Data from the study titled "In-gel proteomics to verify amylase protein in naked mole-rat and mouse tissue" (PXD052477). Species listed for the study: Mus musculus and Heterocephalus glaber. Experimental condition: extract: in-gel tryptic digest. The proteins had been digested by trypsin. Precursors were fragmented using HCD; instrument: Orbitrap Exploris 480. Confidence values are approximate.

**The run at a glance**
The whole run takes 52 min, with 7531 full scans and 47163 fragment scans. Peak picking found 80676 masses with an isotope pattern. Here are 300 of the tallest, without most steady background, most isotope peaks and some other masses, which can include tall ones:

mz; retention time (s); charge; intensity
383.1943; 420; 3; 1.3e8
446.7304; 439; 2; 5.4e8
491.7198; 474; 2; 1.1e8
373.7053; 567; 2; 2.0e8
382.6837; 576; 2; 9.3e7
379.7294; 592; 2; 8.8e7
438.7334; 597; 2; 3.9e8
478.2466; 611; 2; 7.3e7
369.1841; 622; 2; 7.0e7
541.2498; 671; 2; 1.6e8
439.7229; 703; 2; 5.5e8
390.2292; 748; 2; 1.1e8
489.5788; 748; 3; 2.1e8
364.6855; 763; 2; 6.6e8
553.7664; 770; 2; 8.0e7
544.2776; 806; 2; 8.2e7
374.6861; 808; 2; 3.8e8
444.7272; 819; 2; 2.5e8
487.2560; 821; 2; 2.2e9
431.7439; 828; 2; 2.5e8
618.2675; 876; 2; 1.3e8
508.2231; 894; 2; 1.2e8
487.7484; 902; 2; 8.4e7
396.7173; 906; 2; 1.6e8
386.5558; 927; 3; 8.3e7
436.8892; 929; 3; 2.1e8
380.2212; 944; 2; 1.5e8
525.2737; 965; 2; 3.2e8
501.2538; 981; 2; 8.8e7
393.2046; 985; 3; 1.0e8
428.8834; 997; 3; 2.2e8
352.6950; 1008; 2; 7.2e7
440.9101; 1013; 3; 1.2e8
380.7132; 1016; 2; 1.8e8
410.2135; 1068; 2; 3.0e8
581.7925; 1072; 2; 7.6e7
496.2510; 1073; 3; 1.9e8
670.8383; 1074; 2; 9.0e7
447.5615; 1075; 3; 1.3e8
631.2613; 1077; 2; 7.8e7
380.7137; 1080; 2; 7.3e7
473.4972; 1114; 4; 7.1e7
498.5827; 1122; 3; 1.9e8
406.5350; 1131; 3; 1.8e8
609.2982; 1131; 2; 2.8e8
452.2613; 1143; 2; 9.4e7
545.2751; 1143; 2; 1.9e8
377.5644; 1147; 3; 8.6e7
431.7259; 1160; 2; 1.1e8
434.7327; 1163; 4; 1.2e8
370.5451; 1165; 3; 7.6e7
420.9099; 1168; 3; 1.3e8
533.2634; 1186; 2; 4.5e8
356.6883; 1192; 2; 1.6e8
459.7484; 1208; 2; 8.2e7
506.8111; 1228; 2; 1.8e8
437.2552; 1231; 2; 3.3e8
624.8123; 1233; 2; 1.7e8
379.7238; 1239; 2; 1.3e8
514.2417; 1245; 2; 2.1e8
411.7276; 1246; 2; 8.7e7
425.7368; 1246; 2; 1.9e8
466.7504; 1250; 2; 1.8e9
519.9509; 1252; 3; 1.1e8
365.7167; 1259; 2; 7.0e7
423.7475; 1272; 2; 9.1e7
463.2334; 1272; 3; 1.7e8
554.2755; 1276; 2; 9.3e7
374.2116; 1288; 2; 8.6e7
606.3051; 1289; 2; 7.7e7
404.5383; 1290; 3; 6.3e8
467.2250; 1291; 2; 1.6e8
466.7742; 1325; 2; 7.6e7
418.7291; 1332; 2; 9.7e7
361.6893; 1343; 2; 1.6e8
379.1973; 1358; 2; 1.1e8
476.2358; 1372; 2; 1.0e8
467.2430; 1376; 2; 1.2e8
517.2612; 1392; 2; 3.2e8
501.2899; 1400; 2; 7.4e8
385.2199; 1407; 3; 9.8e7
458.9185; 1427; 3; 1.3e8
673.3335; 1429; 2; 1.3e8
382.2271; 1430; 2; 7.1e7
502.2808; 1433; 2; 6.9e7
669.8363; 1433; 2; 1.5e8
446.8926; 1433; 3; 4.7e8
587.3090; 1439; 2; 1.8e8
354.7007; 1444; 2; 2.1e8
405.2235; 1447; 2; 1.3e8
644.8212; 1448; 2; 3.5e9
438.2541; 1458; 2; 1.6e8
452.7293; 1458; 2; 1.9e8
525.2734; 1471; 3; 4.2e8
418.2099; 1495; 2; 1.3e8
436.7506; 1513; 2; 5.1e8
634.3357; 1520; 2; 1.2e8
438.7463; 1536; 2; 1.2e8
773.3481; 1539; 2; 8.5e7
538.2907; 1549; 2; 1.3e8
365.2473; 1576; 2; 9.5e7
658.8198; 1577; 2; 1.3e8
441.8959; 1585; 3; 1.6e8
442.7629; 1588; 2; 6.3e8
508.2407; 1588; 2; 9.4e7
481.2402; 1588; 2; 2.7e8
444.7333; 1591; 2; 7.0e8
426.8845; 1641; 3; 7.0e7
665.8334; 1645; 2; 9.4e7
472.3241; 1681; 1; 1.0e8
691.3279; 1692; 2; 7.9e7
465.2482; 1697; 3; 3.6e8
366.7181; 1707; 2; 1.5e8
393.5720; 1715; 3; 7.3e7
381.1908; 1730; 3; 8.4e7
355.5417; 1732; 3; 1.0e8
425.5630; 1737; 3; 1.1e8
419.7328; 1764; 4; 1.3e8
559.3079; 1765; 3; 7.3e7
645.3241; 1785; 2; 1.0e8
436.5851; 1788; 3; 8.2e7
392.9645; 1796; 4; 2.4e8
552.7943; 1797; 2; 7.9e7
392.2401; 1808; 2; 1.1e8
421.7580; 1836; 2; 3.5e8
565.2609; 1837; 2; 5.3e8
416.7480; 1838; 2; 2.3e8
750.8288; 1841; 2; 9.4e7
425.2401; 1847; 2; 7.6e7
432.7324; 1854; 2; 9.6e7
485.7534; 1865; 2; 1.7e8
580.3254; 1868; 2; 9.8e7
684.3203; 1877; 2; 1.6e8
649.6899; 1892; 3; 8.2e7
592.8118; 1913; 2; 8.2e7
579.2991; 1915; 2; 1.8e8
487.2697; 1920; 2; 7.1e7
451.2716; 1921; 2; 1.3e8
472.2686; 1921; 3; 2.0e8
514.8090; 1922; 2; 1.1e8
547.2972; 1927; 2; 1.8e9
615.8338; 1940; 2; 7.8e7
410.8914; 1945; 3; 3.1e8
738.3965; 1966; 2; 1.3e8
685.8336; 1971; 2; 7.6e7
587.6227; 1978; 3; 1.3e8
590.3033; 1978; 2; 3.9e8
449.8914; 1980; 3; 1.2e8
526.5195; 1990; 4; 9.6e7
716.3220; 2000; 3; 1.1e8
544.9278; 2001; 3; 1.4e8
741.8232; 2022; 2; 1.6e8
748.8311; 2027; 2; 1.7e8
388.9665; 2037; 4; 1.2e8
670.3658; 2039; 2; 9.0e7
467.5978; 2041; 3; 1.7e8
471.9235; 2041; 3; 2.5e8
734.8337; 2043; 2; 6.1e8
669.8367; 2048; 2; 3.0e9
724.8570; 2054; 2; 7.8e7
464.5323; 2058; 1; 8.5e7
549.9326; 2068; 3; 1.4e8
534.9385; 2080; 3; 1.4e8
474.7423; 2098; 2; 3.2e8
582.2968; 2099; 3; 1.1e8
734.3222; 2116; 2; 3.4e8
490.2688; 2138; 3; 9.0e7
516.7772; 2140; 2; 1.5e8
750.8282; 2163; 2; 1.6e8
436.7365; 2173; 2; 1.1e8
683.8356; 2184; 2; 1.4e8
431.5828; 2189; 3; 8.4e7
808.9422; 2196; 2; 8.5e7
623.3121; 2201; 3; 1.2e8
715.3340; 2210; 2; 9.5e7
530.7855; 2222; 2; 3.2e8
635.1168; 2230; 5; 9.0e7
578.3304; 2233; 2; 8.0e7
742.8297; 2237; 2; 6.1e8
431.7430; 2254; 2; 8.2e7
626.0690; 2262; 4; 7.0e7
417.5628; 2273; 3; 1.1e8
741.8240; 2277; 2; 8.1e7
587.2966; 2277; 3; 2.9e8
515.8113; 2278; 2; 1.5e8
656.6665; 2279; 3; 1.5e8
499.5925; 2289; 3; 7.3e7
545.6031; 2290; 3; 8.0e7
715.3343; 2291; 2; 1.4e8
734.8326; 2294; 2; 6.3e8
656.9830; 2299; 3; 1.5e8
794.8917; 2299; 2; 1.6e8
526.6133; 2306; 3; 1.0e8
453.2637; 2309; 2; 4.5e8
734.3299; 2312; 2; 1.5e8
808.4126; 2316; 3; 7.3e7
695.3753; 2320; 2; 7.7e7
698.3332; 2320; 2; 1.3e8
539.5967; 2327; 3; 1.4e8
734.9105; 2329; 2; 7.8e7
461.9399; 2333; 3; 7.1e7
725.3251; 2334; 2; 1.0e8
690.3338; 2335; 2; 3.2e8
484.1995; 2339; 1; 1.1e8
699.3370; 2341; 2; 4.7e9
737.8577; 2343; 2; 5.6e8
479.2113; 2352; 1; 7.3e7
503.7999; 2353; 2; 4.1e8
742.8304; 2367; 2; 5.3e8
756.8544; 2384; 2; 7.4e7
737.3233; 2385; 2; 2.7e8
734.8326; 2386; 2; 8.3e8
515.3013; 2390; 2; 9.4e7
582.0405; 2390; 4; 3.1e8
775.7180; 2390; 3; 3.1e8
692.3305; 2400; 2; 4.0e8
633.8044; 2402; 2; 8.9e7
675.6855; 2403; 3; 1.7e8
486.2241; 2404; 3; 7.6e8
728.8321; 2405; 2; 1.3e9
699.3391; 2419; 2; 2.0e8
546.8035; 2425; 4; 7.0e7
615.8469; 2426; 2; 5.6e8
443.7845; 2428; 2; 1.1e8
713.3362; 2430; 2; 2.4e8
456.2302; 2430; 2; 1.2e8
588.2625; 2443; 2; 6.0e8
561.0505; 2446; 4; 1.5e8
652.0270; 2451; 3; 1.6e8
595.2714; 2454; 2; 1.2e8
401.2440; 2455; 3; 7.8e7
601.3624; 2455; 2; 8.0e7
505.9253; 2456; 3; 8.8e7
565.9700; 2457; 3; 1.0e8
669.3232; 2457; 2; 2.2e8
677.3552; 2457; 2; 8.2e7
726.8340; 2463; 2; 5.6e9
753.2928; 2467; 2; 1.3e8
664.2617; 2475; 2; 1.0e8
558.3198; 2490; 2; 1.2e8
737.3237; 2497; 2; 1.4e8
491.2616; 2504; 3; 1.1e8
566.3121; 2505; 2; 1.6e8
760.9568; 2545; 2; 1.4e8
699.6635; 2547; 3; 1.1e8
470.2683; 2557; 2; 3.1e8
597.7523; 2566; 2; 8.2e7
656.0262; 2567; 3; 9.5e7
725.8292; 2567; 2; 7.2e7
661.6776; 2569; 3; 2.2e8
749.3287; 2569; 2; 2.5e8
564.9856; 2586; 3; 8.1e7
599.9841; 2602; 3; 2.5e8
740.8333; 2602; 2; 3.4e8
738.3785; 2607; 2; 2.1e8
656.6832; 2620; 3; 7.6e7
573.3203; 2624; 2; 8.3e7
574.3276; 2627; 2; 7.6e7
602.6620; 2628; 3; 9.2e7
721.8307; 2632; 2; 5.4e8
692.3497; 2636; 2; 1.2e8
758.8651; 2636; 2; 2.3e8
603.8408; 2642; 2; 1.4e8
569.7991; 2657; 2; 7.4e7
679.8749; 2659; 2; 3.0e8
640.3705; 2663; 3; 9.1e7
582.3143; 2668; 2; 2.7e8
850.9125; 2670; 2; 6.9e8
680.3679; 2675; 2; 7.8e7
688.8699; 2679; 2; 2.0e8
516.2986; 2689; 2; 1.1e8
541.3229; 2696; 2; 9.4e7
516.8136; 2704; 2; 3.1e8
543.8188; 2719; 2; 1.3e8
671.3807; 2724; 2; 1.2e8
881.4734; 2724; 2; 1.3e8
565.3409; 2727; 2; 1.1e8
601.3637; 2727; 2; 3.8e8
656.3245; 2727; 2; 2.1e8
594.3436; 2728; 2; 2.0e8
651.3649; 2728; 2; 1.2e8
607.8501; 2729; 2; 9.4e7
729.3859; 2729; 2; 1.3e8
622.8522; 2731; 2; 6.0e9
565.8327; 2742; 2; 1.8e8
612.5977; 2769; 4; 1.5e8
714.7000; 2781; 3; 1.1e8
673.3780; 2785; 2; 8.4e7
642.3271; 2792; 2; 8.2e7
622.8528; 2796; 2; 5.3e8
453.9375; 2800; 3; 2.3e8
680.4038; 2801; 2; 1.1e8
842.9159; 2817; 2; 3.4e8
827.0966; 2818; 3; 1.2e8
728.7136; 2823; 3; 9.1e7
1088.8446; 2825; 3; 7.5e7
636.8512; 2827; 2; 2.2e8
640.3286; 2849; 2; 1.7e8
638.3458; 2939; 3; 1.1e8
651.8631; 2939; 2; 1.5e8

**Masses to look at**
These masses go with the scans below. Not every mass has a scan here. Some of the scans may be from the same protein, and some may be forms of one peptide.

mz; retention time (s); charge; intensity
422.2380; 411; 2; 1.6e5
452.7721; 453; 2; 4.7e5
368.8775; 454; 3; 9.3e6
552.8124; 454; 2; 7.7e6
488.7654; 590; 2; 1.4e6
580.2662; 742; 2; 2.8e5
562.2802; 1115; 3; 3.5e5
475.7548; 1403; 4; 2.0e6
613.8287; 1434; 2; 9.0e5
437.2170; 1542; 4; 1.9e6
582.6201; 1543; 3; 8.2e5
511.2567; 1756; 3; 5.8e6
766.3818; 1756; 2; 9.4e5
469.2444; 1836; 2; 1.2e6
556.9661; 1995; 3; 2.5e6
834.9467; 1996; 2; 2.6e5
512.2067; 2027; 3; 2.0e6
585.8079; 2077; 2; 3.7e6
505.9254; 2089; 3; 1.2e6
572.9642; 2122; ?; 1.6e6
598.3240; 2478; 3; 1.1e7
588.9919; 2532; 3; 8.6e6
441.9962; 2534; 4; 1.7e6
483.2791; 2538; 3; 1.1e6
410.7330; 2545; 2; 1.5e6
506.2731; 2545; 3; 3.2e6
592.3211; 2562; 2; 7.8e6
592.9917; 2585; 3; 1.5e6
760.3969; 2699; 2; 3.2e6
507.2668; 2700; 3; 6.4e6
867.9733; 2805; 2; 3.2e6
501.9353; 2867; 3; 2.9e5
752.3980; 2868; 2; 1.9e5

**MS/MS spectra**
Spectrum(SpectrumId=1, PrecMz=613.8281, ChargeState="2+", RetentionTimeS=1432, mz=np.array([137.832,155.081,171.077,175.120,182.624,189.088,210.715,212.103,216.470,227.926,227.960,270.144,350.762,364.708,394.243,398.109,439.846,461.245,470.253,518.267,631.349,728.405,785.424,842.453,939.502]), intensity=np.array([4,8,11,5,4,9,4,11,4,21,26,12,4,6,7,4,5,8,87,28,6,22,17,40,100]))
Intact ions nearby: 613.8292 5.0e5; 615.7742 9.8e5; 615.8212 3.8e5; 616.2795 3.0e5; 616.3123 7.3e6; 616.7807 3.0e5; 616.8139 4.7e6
What each peak is:
- 939.50: y10
- 470.25: y10^2
- 842.45: y9
- 518.27: y5
- 728.41: y7
- 785.42: y8
- 270.14: b3-18
- 171.08: b2-18
- 212.10: internal PGG
- 189.09: b2
- 461.25: y4
- 155.08: internal PG
- 631.35: y6
- 364.71: y7^2
- 175.12: y1
Proposed peptides: {"STVPGGPIGGQTR": "99%"}

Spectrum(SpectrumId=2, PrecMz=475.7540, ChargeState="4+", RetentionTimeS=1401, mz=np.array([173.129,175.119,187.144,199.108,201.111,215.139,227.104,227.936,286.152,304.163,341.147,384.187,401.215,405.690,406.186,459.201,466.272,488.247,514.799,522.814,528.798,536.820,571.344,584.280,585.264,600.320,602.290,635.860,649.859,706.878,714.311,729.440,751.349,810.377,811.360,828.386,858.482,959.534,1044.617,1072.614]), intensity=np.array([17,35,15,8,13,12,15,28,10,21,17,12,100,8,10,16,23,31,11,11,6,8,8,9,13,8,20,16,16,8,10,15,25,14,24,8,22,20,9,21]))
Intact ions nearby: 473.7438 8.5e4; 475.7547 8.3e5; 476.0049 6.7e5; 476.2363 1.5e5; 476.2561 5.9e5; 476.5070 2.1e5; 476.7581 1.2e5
What each peak is:
- 401.22: y3
- 175.12: y1
- 488.25: y4
- 811.36: y7-17
- 304.16: y2
- 1072.61: b9
- 602.29: y5
- 341.15: internal PEN
- 649.86: b11^2
- 187.14: a2
- 227.10: internal PE
- 810.38: y7-18
- 585.26: y5-17
- 201.11: y3^2
- 215.14: b2
- 384.19: y3-17
- 714.31: y6-17
- 406.19: y7-17^2
- 286.15: y2-18
- 584.28: y5-18
- 1044.62: a9
- 706.88: b12^2
- 405.69: y7-18^2
- 199.11: internal PE-28
- 828.39: y7
Proposed peptides: {"LTETRKPFVPENSPER": "99%"}

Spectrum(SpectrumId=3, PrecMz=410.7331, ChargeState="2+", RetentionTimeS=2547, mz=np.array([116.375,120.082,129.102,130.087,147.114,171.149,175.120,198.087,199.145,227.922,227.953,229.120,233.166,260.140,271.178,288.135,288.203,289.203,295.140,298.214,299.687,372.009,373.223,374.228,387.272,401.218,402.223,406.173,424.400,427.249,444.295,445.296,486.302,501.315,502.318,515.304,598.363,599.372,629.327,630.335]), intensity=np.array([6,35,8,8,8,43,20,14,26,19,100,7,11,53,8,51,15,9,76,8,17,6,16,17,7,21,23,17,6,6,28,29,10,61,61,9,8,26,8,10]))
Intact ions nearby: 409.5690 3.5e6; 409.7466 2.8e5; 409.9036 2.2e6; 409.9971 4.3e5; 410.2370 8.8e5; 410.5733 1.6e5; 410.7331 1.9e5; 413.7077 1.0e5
What each peak is: no ion series assigned
Proposed peptides: unidentified

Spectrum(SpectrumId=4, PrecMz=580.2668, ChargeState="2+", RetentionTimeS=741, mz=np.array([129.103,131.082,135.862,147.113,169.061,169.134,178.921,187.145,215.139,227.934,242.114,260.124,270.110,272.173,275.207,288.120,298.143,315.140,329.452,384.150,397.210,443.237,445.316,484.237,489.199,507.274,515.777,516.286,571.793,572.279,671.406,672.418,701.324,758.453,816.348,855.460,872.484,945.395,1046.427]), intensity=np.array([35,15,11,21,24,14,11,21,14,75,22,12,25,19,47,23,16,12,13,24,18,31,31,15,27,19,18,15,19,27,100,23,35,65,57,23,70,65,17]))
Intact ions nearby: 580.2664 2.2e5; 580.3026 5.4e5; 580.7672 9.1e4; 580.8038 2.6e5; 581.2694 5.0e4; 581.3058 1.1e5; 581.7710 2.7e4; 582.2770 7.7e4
What each peak is:
- 945.40: y8
- 816.35: y7
- 701.32: y6
- 443.24: y4
- 572.28: y5
- 187.15: a2
- 272.17: y2
- 1046.43: y9
- 215.14: b2
Proposed peptides: {"LTEDEEGNPR": "99%"}

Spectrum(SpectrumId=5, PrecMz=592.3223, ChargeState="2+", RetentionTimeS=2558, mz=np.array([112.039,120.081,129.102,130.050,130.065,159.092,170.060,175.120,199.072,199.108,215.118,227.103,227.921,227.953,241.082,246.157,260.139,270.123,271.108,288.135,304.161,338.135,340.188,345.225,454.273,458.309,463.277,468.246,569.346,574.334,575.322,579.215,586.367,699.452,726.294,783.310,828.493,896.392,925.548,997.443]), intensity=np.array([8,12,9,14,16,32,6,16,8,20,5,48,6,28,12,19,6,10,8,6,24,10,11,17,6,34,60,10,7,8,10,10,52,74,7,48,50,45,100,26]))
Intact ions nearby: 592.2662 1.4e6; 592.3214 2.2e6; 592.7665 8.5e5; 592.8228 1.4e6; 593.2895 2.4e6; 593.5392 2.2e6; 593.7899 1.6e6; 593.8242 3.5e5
What each peak is:
- 925.55: y8
- 699.45: y6
- 463.28: y8^2
- 586.37: y5
- 828.49: y7
- 227.10: internal EP
- 458.31: y4
- 199.11: internal EP-28
- 246.16: y2
- 345.23: y3
- 175.12: y1
- 130.05: b1
- 241.08: b2-18
- 340.19: internal PEL
- 338.14: b3-18
- 468.25: internal PELQ
- 569.35: y5-17
- 454.27: y8-18^2
Proposed peptides: {"[+42.0106]-SEPELQLVAR": "99%"}
Likely interfering peptide: WTLGFC[+57.0215]DER, charge 2, m/z 592.27; its peaks: b2 288.14, y2 304.16, y5 726.29, y6 783.31, y7 896.39, y8 997.44

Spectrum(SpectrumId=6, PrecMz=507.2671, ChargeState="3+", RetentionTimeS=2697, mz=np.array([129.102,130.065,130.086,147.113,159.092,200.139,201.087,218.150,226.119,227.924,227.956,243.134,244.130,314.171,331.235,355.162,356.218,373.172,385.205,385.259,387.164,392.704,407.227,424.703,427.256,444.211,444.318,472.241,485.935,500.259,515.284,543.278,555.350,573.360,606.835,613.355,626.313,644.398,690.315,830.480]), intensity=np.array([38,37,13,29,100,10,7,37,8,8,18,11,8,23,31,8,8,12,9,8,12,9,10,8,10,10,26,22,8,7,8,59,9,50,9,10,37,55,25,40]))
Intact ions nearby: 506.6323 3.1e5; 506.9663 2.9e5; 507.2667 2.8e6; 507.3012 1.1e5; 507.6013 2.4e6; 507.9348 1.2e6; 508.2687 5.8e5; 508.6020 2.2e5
What each peak is:
- 159.09: imm W
- 543.28: b5
- 644.40: y6
- 573.36: y5
- 830.48: y7
- 129.10: y1-18
- 626.31: b6-64
- 218.15: y2
- 331.24: y3
- 147.11: y1
- 444.32: y4
- 690.32: b6
- 314.17: internal AEI
- 472.24: b4
- 130.09: y1-17
- 373.17: b3
- 387.16: internal WAE
- 243.13: internal EI
- 407.23: y7-17^2
- 427.26: internal AEIL
- 200.14: y2-18
- 555.35: y5-18
- 244.13: b2
- 355.16: b3-18
- 226.12: b2-18
- 356.22: internal EIL
- 515.28: a5
- 485.94: parent-64^3
- 201.09: internal AE
Proposed peptides: {"DKEVAM[+15.9949]WAEILAK": "99%"}

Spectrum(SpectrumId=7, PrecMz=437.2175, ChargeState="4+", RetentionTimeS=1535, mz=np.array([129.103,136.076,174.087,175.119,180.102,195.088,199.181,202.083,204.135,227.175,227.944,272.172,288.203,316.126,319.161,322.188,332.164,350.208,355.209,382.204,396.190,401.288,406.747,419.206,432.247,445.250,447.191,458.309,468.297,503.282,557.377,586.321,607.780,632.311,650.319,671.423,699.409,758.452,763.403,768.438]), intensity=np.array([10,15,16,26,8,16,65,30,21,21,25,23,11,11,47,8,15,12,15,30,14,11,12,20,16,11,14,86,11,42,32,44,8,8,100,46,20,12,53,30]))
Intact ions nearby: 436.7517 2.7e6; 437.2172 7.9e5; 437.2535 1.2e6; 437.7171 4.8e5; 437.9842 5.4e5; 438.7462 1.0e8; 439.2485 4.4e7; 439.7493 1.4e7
What each peak is:
- 175.12: y1
- 272.17: y2
- 419.21: y3
- 195.09: b2
- 355.21: y3-64
- 136.08: imm Y
- 607.78: b10^2
Proposed peptides: {"GHFDHSKELYIM[+15.9949]PR": "90%"}
Likely interfering peptide: NSNVGLIR, charge 2, m/z 436.75; its peaks: b2 202.08, y2 288.20, b3 316.13, y3 401.29, y4 458.31, y5 557.38, y6 671.42, y7 758.45

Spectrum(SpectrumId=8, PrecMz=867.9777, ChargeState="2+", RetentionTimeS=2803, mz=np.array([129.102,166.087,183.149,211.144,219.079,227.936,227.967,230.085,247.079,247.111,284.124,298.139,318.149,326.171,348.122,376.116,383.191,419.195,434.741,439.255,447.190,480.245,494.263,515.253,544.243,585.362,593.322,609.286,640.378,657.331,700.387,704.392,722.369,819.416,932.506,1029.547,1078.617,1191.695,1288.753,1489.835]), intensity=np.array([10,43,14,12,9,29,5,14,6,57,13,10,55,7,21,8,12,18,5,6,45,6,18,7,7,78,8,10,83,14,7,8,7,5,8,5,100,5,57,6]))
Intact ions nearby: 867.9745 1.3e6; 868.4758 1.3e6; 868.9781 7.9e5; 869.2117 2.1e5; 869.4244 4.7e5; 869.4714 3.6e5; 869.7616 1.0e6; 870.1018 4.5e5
What each peak is:
- 1078.62: y10
- 585.36: y5
- 247.11: b2
- 1288.75: y12
- 318.15: b3
- 447.19: b4
- 348.12: internal M[+15.9949]AE
- 494.26: internal PLPAD
- 419.20: a4
- 657.33: b6
- 183.15: internal PI-28
- 284.12: internal PAD
- 211.14: internal PI
- 383.19: b4-64
- 609.29: internal PADPVE
- 298.14: internal AEP
- 129.10: y1-18
- 219.08: internal M[+15.9949]A
- 544.24: b5
- 700.39: y6
- 326.17: internal PVE
- 480.25: b5-64
- 439.26: internal PVEL
- 434.74: y8^2
- 1191.70: y11
Proposed peptides: {"VM[+15.9949]AEPIPLPADPVELK": "90%"}

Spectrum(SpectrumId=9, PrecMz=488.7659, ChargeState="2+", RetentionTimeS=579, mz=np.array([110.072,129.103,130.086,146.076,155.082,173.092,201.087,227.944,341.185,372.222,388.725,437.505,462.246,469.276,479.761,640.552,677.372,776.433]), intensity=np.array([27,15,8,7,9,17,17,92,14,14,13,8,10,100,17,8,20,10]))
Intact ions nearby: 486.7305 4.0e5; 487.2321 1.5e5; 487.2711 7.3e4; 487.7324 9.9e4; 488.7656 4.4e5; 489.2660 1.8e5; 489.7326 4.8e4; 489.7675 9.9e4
What each peak is:
- 469.28: y4
- 110.07: imm H
- 677.37: y6
- 201.09: b2
- 173.09: a2
- 479.76: parent-18^2
- 129.10: y1-18
- 372.22: y3
- 388.73: y7^2
- 776.43: y7
- 130.09: y1-17
Proposed peptides: {"EAVAHPPQK": "99%"}

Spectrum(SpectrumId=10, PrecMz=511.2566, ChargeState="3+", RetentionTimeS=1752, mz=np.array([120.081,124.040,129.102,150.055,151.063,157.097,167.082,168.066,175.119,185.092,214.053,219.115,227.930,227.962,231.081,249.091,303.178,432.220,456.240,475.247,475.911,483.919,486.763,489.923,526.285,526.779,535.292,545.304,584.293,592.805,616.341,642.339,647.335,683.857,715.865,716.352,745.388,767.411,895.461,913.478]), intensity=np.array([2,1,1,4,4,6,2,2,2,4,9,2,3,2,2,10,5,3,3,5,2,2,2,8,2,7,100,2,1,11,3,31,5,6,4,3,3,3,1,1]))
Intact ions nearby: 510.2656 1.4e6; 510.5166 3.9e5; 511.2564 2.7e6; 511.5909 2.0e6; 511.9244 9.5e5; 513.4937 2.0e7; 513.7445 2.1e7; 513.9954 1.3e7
What each peak is:
- 535.29: y10^2
- 642.34: y12^2
- 592.81: y11^2
- 249.09: b2
- 489.92: parent-64^3
- 526.78: y10-17^2
- 303.18: y3
- 185.09: b2-64
- 432.22: y4
- 745.39: y7
- 616.34: y6
- 545.30: y5
- 175.12: y1
- 526.29: y10-18^2
- 231.08: b2-18
- 486.76: y9^2
- 584.29: y11-17^2
Proposed peptides: {"TM[+15.9949]VDPAREALEAGR": "99%"}

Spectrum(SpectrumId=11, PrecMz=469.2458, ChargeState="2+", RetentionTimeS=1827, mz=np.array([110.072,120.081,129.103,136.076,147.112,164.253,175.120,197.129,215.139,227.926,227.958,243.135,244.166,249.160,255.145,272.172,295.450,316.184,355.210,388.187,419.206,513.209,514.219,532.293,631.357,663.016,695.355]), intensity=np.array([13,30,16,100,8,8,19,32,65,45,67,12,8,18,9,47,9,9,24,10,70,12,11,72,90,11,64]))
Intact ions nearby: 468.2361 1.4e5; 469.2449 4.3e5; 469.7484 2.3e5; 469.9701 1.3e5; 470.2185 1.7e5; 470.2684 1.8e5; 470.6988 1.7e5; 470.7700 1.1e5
Against scan 7, this peptide measures about 808.36 Da lighter. Shared peaks include that scan's y1, y2 and y3.
What each peak is:
- 136.08: imm Y
- 631.36: y5-64
- 532.29: y4
- 419.21: y3
- 215.14: a2
- 695.36: y5
- 272.17: y2
- 355.21: y3-64
- 175.12: y1
- 243.14: b2
- 388.19: b3-18
- 255.15: y2-17
Proposed peptides: {"ELYIM[+15.9949]PR": "99%"}

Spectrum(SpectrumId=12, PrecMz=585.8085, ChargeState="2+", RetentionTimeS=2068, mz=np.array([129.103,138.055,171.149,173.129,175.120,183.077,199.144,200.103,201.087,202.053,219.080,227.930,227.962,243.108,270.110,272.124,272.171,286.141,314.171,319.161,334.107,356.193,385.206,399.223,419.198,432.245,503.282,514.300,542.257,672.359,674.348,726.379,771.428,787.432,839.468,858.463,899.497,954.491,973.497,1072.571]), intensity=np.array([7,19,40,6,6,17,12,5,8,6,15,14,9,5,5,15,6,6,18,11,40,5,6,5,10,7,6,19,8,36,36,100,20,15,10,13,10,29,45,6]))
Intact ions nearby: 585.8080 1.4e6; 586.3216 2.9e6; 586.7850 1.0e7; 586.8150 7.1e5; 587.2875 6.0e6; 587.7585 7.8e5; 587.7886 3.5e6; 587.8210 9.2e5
What each peak is:
- 672.36: y6
- 771.43: y7
- 183.08: b2-18
- 272.12: b3
- 201.09: b2
- 175.12: y1
Proposed peptides: {"[+42.0106]-SAAQVGGVFHR": "90%"}
Likely interfering peptide: AM[+15.9949]DIPDELPR, charge 2, m/z 586.78; its peaks: b2 219.08, y2 272.17, b3 334.11, y4 514.30, y6 726.38, y7 839.47, y8 954.49

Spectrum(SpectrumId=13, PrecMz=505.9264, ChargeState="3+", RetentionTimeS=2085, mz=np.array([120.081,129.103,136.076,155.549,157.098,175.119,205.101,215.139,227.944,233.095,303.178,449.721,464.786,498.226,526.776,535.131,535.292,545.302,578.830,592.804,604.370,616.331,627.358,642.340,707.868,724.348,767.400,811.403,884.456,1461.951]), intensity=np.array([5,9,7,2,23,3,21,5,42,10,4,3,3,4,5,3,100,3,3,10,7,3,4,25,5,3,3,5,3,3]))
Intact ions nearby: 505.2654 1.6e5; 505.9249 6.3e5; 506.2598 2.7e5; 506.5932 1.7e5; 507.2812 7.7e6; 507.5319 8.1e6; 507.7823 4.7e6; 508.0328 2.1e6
Relative to scan 10, the neutral mass is about 15.99 Da lighter. Shared peaks include scan 10's y1, y3, y5, y10^2, y11^2 and y12^2. Shifted by that mass: that scan's b2 to 233.10.
What each peak is:
- 535.29: y10^2
- 642.34: y12^2
- 205.10: a2
- 233.10: b2
- 592.80: y11^2
- 526.78: y10-17^2
- 707.87: y13^2
- 303.18: y3
- 175.12: y1
- 884.46: y8-17
- 545.30: y5
Proposed peptides: {"TMVDPAREALEAGR": "99%"}

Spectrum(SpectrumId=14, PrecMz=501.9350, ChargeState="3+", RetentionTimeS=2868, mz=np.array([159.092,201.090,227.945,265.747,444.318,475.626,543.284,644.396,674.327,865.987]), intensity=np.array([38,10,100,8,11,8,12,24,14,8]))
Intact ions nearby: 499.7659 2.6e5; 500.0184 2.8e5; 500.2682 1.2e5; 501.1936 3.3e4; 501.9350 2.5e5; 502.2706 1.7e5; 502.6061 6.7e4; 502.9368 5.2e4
Relative to scan 6, the neutral mass is about 16.00 Da lighter. Shared peaks include that scan's b5, y4 and y6. Shifted by that mass: scan 6's b6 to 674.33.
What each peak is:
- 159.09: imm W
- 644.40: y6
- 674.33: b6
- 543.28: b5
- 444.32: y4
Proposed peptides: {"DKEVAMWAEILAK": "90%"}

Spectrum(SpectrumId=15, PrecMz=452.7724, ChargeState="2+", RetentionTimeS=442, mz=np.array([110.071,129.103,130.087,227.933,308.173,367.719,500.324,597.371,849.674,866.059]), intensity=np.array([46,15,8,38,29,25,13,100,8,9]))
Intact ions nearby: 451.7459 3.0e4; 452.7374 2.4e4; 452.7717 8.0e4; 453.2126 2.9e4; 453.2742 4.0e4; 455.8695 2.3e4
What each peak is:
- 597.37: y5
- 110.07: imm H
- 308.17: b3
- 367.72: y6^2
- 129.10: y1-18
- 500.32: y4
- 130.09: y1-17
Proposed peptides: {"VAHPPQKK": "85%", "another sequence or form": "15%"}

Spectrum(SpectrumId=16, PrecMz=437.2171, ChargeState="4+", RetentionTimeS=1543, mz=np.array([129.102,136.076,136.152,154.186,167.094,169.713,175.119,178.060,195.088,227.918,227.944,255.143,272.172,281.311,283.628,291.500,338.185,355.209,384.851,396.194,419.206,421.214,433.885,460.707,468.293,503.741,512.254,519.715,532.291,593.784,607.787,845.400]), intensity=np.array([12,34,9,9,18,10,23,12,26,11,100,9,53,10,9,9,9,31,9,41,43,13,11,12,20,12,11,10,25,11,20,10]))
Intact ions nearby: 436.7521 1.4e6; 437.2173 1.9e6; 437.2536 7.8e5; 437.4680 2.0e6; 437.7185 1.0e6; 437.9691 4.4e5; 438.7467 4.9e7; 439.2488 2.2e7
The same precursor as scan 7 and at about the same time. Shared peaks include that scan's b2, b10^2, y1, y2 and y3.
What each peak is:
- 272.17: y2
- 419.21: y3
- 136.08: imm Y
- 355.21: y3-64
- 195.09: b2
- 532.29: y4
- 175.12: y1
- 607.79: b10^2
- 468.29: y4-64
- 167.09: a2
- 421.21: parent-64^4
- 460.71: b8-18^2
- 255.14: y2-17
Proposed peptides: {"GHFDHSKELYIM[+15.9949]PR": "90%"}

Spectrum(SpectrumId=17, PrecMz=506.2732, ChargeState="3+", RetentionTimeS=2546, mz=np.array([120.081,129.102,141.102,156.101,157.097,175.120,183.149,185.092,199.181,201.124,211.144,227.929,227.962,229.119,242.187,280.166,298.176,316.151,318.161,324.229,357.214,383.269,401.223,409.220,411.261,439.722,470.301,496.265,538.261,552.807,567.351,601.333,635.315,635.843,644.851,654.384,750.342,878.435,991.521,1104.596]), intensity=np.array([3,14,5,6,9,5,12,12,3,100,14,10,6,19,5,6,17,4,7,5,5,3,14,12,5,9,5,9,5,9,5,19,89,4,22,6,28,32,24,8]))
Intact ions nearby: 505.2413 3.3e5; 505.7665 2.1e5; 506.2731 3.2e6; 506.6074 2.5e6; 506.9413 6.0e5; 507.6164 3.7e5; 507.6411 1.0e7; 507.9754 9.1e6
What each peak is:
- 201.12: a2
- 635.32: y5
- 878.44: y7
- 750.34: y6
- 991.52: y8
- 644.85: y11^2
- 601.33: y10^2
- 229.12: b2
- 298.18: internal ISP
- 211.14: internal PL
- 401.22: y10^3
- 183.15: internal PL-28
- 409.22: y3
- 185.09: internal SP
- 496.27: y8^2
- 157.10: internal SP-28
- 439.72: y7^2
- 552.81: y9^2
- 1104.60: y9
- 318.16: y5^2
- 280.17: internal ISP-18
- 175.12: y1
- 567.35: internal PLLKD
- 324.23: internal PLL
- 411.26: internal ISPL
- 357.21: internal LKD
- 242.19: internal LK
- 470.30: internal LLKD
- 538.26: y4
- 316.15: b3
- 635.84: y11-18^2
- 120.08: imm F
Proposed peptides: {"DISPLLKDPESFR": "99%"}

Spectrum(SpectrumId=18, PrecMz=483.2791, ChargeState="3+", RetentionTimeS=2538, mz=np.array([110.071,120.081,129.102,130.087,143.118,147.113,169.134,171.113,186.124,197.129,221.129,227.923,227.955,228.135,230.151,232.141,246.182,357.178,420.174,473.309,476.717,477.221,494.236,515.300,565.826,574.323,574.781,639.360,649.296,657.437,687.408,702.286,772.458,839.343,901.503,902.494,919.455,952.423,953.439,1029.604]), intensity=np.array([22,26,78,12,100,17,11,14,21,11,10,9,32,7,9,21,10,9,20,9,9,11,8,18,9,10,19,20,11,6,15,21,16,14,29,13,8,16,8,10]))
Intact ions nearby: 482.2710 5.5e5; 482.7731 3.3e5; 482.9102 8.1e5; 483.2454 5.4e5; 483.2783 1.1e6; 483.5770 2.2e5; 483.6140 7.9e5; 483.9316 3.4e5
What each peak is:
- 143.12: a2
- 129.10: y1-18
- 901.50: y8
- 120.08: imm F
- 639.36: y11^2
- 515.30: y9^2
- 147.11: y1
- 772.46: y7
- 171.11: b2
- 130.09: y1-17
- 246.18: y2
- 1029.60: y9
- 473.31: y4
- 565.83: y10^2
- 230.15: internal TK
- 228.14: internal LN
- 657.44: y6
Proposed peptides: {"GIFTKEDALNLVK": "99%"}

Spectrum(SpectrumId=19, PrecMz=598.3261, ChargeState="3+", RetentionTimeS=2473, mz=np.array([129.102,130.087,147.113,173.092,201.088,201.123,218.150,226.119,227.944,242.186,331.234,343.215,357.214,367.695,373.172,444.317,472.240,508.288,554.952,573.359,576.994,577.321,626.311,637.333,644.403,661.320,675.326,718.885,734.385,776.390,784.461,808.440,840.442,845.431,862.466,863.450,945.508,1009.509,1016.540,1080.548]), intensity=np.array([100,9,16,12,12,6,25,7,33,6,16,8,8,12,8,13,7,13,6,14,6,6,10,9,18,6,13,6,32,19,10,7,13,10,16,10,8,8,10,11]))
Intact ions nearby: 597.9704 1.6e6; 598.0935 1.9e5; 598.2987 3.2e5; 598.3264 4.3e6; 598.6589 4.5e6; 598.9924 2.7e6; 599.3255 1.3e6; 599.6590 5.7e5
Compared with scan 6, this peptide measures about 273.18 Da heavier. Shared peaks include scan 6's y1, y2, y3, y4, y5 and y6.
What each peak is:
- 129.10: y1-18
- 218.15: y2
- 776.39: y13^2
- 644.40: y6
- 862.47: y7
- 331.23: y3
- 147.11: y1
- 573.36: y5
- 675.33: b11^2
- 840.44: y14^2
- 444.32: y4
- 173.09: internal AE-28
- 201.09: internal AE
- 1080.55: y9
- 1016.54: y9-64
- 845.43: y7-17
- 784.46: b7
- 130.09: y1-17
- 373.17: internal DKE
- 357.21: b3
- 1009.51: y8
- 945.51: y8-64
- 808.44: y14-64^2
- 472.24: internal DKEV
- 718.89: y12^2
- 576.99: parent-64^3
- 201.12: y2-17
- 242.19: b2
Proposed peptides: {"LKDKEVAM[+15.9949]W[+31.9898]AEILAK": "90%"}

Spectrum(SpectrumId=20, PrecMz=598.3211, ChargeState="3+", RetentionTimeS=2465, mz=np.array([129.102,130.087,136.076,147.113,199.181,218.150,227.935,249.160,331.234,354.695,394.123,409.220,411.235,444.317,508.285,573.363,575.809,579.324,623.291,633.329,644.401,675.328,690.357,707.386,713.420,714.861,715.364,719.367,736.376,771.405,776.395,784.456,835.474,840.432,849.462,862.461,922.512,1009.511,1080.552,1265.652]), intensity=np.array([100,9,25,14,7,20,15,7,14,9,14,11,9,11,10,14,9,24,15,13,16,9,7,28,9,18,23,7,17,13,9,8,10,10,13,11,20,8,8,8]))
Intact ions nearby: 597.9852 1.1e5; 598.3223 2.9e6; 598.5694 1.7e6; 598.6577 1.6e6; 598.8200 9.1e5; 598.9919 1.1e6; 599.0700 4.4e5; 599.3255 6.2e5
Same precursor as scan 19 and at about the same time. Shared peaks include that scan's y4, y5, y6, y7, y8, y9, y13^2 and y14^2.
What each peak is:
- 129.10: y1-18
- 218.15: y2
- 644.40: y6
- 147.11: y1
- 573.36: y5
- 331.23: y3
- 862.46: y7
- 444.32: y4
- 840.43: y14^2
- 675.33: b11^2
- 130.09: y1-17
- 776.40: y13^2
- 713.42: b6
- 784.46: b7
- 1009.51: y8
- 1080.55: y9
Proposed peptides: {"LKDKEVAM[+15.9949]W[+31.9898]AEILAK": "90%"}

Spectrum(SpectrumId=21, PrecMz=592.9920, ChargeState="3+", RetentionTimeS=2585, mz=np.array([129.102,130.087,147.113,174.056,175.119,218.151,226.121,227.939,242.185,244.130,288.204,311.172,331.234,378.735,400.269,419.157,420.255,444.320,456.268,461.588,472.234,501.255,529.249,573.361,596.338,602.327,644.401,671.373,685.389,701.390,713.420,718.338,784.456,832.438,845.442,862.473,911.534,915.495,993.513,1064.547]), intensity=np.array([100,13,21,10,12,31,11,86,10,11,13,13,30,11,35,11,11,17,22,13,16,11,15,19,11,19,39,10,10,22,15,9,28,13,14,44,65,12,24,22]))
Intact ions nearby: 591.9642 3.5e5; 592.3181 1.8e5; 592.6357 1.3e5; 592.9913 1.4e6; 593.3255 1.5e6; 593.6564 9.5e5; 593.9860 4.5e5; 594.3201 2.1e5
Against scan 20, the neutral mass is about 15.99 Da lighter. Recurring here: scan 20's b7, y1, y2, y3, y4, y5, y6 and y7. Moved by the same mass, divided by the ion's charge: that scan's y8 to 993.51, y9 to 1064.55, y14^2 to 832.44.
What each peak is:
- 129.10: y1-18
- 862.47: y7
- 644.40: y6
- 218.15: y2
- 331.23: y3
- 784.46: b7
- 993.51: y8
- 1064.55: y9
- 147.11: y1
- 573.36: y5
- 444.32: y4
- 713.42: b6
- 845.44: y7-17
- 832.44: y14^2
- 130.09: y1-17
- 915.50: b8
- 419.16: internal W[+31.9898]AE
- 244.13: internal KD
- 596.34: b5-18
- 242.19: b2
Proposed peptides: {"LKDKEVAMW[+31.9898]AEILAK": "90%"}

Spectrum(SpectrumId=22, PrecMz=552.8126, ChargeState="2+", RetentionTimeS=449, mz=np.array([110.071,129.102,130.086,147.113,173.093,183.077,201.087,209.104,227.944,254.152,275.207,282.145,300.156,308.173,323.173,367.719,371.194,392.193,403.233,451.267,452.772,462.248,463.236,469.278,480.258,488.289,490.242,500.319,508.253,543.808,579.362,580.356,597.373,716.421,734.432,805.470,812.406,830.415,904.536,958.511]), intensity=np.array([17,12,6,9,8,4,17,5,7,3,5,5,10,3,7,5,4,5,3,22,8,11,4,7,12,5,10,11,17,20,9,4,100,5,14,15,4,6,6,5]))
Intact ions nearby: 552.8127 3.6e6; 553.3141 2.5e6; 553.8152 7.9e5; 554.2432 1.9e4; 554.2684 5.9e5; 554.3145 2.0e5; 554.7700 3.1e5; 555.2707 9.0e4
Compared with scan 9, this peptide measures about 128.09 Da heavier. Shared peaks include scan 9's b2. Shifted by that mass, divided by the ion's charge: scan 9's y3 to 500.32 (y4 here), y4 to 597.37 (y5 here), y6 to 805.47 (y7 here), y7 to 904.54 (y8 here), y7^2 to 452.77 (y8^2 here).
What each peak is:
- 597.37: y5
- 451.27: internal PPQK
- 543.81: parent-18^2
- 110.07: imm H
- 508.25: b5
- 201.09: b2
- 805.47: y7
- 734.43: y6
- 129.10: y1-18
- 480.26: a5
- 500.32: y4
- 300.16: b3
- 490.24: b5-18
- 147.11: y1
- 452.77: y8^2
- 173.09: a2
- 323.17: internal PPQ
- 904.54: y8
- 830.42: b8
- 130.09: y1-17
- 282.15: b3-18
- 367.72: y6^2
- 275.21: y2
- 488.29: y9^2
- 958.51: b9
- 209.10: internal AH
- 812.41: b8-18
- 183.08: b2-18
- 371.19: b4
- 308.17: internal VAH
Proposed peptides: {"EAVAHPPQKK": "99%"}

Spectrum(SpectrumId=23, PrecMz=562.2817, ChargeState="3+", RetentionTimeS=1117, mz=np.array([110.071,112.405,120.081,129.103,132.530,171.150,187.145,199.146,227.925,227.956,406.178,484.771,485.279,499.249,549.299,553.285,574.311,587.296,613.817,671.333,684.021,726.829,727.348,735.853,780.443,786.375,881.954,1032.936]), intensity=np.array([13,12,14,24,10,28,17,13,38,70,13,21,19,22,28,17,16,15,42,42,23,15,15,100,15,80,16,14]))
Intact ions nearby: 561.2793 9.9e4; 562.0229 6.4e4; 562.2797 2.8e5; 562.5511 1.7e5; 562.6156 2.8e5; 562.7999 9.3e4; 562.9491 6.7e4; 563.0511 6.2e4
What each peak is:
- 735.85: y12^2
- 786.38: y13^2
- 613.82: y10^2
- 671.33: y11^2
- 549.30: y9^2
- 484.77: y8^2
- 187.15: a2
- 727.35: y12-17^2
- 780.44: y6-17
Proposed peptides: {"LTEDEEGNPRLQQR": "90%"}

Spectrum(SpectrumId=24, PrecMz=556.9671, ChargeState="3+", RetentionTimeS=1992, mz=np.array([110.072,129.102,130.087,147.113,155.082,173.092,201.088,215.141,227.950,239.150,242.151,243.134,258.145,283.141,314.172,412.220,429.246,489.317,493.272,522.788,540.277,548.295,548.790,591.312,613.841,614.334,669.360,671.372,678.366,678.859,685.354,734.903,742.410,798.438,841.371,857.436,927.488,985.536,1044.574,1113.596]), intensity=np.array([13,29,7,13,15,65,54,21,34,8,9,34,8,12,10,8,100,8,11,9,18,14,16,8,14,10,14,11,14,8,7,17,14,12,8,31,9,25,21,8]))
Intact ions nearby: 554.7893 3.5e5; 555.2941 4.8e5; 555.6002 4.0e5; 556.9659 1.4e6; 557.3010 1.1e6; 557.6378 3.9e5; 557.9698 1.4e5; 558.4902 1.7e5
What each peak is:
- 429.25: y4
- 173.09: a2
- 201.09: b2
- 243.13: internal EL
- 857.44: y8
- 129.10: y1-18
- 985.54: y9
- 215.14: internal EL-28
- 540.28: y5-18
- 734.90: y13^2
- 548.79: y10-17^2
- 155.08: internal PG
- 548.30: y10-18^2
- 678.37: y12^2
- 742.41: y7
- 613.84: y11^2
- 669.36: b12^2
- 147.11: y1
- 283.14: internal PGQ
- 671.37: y6
- 493.27: y9^2
- 314.17: b3
- 242.15: internal IQ
- 927.49: b8
- 258.15: y2-17
- 1113.60: y10
- 412.22: y4-17
- 130.09: y1-17
Proposed peptides: {"AELEIQKDALEPGQK": "99%"}

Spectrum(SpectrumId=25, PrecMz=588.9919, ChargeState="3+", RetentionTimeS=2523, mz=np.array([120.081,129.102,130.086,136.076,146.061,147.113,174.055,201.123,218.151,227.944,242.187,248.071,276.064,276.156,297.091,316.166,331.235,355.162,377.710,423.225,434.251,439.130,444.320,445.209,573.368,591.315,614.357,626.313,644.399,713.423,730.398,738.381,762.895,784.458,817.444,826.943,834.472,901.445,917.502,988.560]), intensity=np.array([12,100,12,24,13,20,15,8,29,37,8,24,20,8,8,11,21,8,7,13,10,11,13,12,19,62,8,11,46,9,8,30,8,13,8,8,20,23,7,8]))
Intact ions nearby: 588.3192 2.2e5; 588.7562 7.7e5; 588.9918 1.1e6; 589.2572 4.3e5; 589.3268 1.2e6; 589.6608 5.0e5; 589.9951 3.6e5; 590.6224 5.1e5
Against scan 20, the neutral mass is about 27.99 Da lighter. The peaks in common include that scan's b6, b7, y1, y2, y3, y4, y5 and y6. Shifted by that mass: that scan's y7 to 834.47.
What each peak is:
- 129.10: y1-18
- 644.40: y6
- 218.15: y2
- 331.24: y3
- 147.11: y1
- 834.47: y7
- 573.37: y5
- 444.32: y4
- 784.46: b7
- 130.09: y1-17
- 713.42: b6
- 201.12: y2-17
- 242.19: b2
- 614.36: b5
- 817.44: y7-17
Proposed peptides: {"LKDKEVAM[+15.9949]W[+3.9949]AEILAK": "90%"}

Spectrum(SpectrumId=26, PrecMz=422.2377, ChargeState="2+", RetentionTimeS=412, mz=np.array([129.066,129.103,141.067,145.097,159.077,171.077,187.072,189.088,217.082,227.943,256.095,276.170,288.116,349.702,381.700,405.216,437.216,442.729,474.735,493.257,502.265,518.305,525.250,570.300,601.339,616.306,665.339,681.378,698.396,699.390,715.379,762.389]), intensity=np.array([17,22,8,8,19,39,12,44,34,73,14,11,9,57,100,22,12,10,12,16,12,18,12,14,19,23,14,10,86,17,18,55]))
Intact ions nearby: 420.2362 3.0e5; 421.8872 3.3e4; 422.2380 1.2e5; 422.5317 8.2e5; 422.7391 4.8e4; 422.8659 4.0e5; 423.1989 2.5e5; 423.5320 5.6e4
What each peak is:
- 616.31: y5
- 405.22: y3
- 715.38: y6
- 502.27: y4
- 276.17: y2
Proposed peptides: {"KVNPETR": "90%"}

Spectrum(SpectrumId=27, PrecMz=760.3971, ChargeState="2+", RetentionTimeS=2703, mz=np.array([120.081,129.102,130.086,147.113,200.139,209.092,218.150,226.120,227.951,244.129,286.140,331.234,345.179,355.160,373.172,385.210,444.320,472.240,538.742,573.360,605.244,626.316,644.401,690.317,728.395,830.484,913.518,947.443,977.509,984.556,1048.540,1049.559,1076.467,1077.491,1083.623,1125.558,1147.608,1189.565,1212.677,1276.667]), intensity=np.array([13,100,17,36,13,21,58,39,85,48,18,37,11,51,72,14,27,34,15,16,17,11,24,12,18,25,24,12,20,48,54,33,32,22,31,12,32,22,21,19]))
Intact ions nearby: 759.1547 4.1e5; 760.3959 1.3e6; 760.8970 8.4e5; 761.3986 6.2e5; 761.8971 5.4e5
Same neutral mass as scan 6, in a different charge state and at about the same time. The peaks in common include that scan's b6, y1, y2, y3, y4, y5, y6 and y7.
What each peak is:
- 129.10: y1-18
- 373.17: b3
- 218.15: y2
- 1048.54: y9
- 355.16: b3-18
- 244.13: b2
- 984.56: y9-64
- 226.12: b2-18
- 331.23: y3
- 147.11: y1
- 472.24: b4
- 1147.61: y10
- 1076.47: b9
- 1083.62: y10-64
- 444.32: y4
- 830.48: y7
- 913.52: y8-64
- 644.40: y6
- 1189.57: b10
- 977.51: y8
- 1276.67: y11
- 728.40: parent-64^2
- 130.09: y1-17
- 573.36: y5
- 538.74: b9^2
- 200.14: y2-18
- 690.32: b6
- 1125.56: b10-64
- 947.44: b8
- 626.32: b6-64
- 345.18: a3
Proposed peptides: {"DKEVAM[+15.9949]WAEILAK": "99%"}

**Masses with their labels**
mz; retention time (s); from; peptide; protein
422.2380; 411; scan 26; KVNPETR; SURF1-like protein (A0AAX6PCF2)
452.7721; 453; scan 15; VAHPPQKK; CES1
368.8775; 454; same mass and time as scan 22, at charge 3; EAVAHPPQKK; CES1
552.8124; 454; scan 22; EAVAHPPQKK; CES1
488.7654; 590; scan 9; EAVAHPPQK; CES1
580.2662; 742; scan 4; LTEDEEGNPR; Pdhx
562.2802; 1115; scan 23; LTEDEEGNPRLQQR; Pdhx
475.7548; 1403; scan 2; LTETRKPFVPENSPER; SURF1-like protein (A0AAX6PCF2)
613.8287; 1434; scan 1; STVPGGPIGGQTR; SURF1-like protein (A0AAX6PCF2)
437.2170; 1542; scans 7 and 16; GHFDHSKELYIM[+15.9949]PR; SURF1-like protein (A0AAX6PCF2)
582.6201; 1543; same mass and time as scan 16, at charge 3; GHFDHSKELYIM[+15.9949]PR; SURF1-like protein (A0AAX6PCF2)
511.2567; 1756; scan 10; TM[+15.9949]VDPAREALEAGR; SURF1-like protein (A0AAX6PCF2)
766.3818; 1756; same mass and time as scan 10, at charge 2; TM[+15.9949]VDPAREALEAGR; SURF1-like protein (A0AAX6PCF2)
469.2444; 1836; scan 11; ELYIM[+15.9949]PR; SURF1-like protein (A0AAX6PCF2)
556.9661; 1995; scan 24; AELEIQKDALEPGQK; APRT
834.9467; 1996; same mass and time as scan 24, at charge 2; AELEIQKDALEPGQK; APRT
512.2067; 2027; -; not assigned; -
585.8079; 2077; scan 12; [+42.0106]-SAAQVGGVFHR; CPPED1
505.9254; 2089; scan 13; TMVDPAREALEAGR; SURF1-like protein (A0AAX6PCF2)
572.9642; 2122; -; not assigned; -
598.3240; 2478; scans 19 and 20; LKDKEVAM[+15.9949]W[+31.9898]AEILAK; CES1
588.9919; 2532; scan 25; LKDKEVAM[+15.9949]W[+3.9949]AEILAK; CES1
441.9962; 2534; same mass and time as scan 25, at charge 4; LKDKEVAM[+15.9949]W[+3.9949]AEILAK; CES1
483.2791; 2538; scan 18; GIFTKEDALNLVK; Pdhx
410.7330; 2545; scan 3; not assigned; -
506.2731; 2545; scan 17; DISPLLKDPESFR; APRT
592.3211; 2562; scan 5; [+42.0106]-SEPELQLVAR; APRT
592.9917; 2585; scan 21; LKDKEVAMW[+31.9898]AEILAK; CES1
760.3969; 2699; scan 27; DKEVAM[+15.9949]WAEILAK; CES1
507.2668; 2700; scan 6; DKEVAM[+15.9949]WAEILAK; CES1
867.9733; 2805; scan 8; VM[+15.9949]AEPIPLPADPVELK; SURF1-like protein (A0AAX6PCF2)
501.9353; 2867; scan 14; DKEVAMWAEILAK; CES1
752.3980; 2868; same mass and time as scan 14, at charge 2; DKEVAMWAEILAK; CES1

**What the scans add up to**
- Scans 1, 2, 7, 8, 10, 11, 13, 16 and 26: 7 peptides of SURF1-like protein (LOC101710326, A0AAX6PCF2, Heterocephalus glaber). These scans cover residues 109-124, 135-162, 197-203, 220-235 and 263-275 of its 311 residues.
- Scans 4, 18 and 23: 3 peptides of Dihydrolipoamide acetyltransferase component of pyruvate dehydrogenase complex (Pdhx, A0AAX6PHA1, Heterocephalus glaber). These scans cover residues 220-232 and 462-475 of its 512 residues.
- Scans 5, 17 and 24: 3 peptides of Adenine phosphoribosyltransferase (APRT, A0A0P6JG89, Heterocephalus glaber). These scans cover residues 2-11, 28-40 and 108-122 of its 180 residues.
- Scans 6, 9, 14, 15, 19, 20, 21, 22, 25 and 27: 5 peptides of Carboxylic ester hydrolase (CES1, A0A0P6J660, Heterocephalus glaber). These scans cover residues 536-560 of its 564 residues.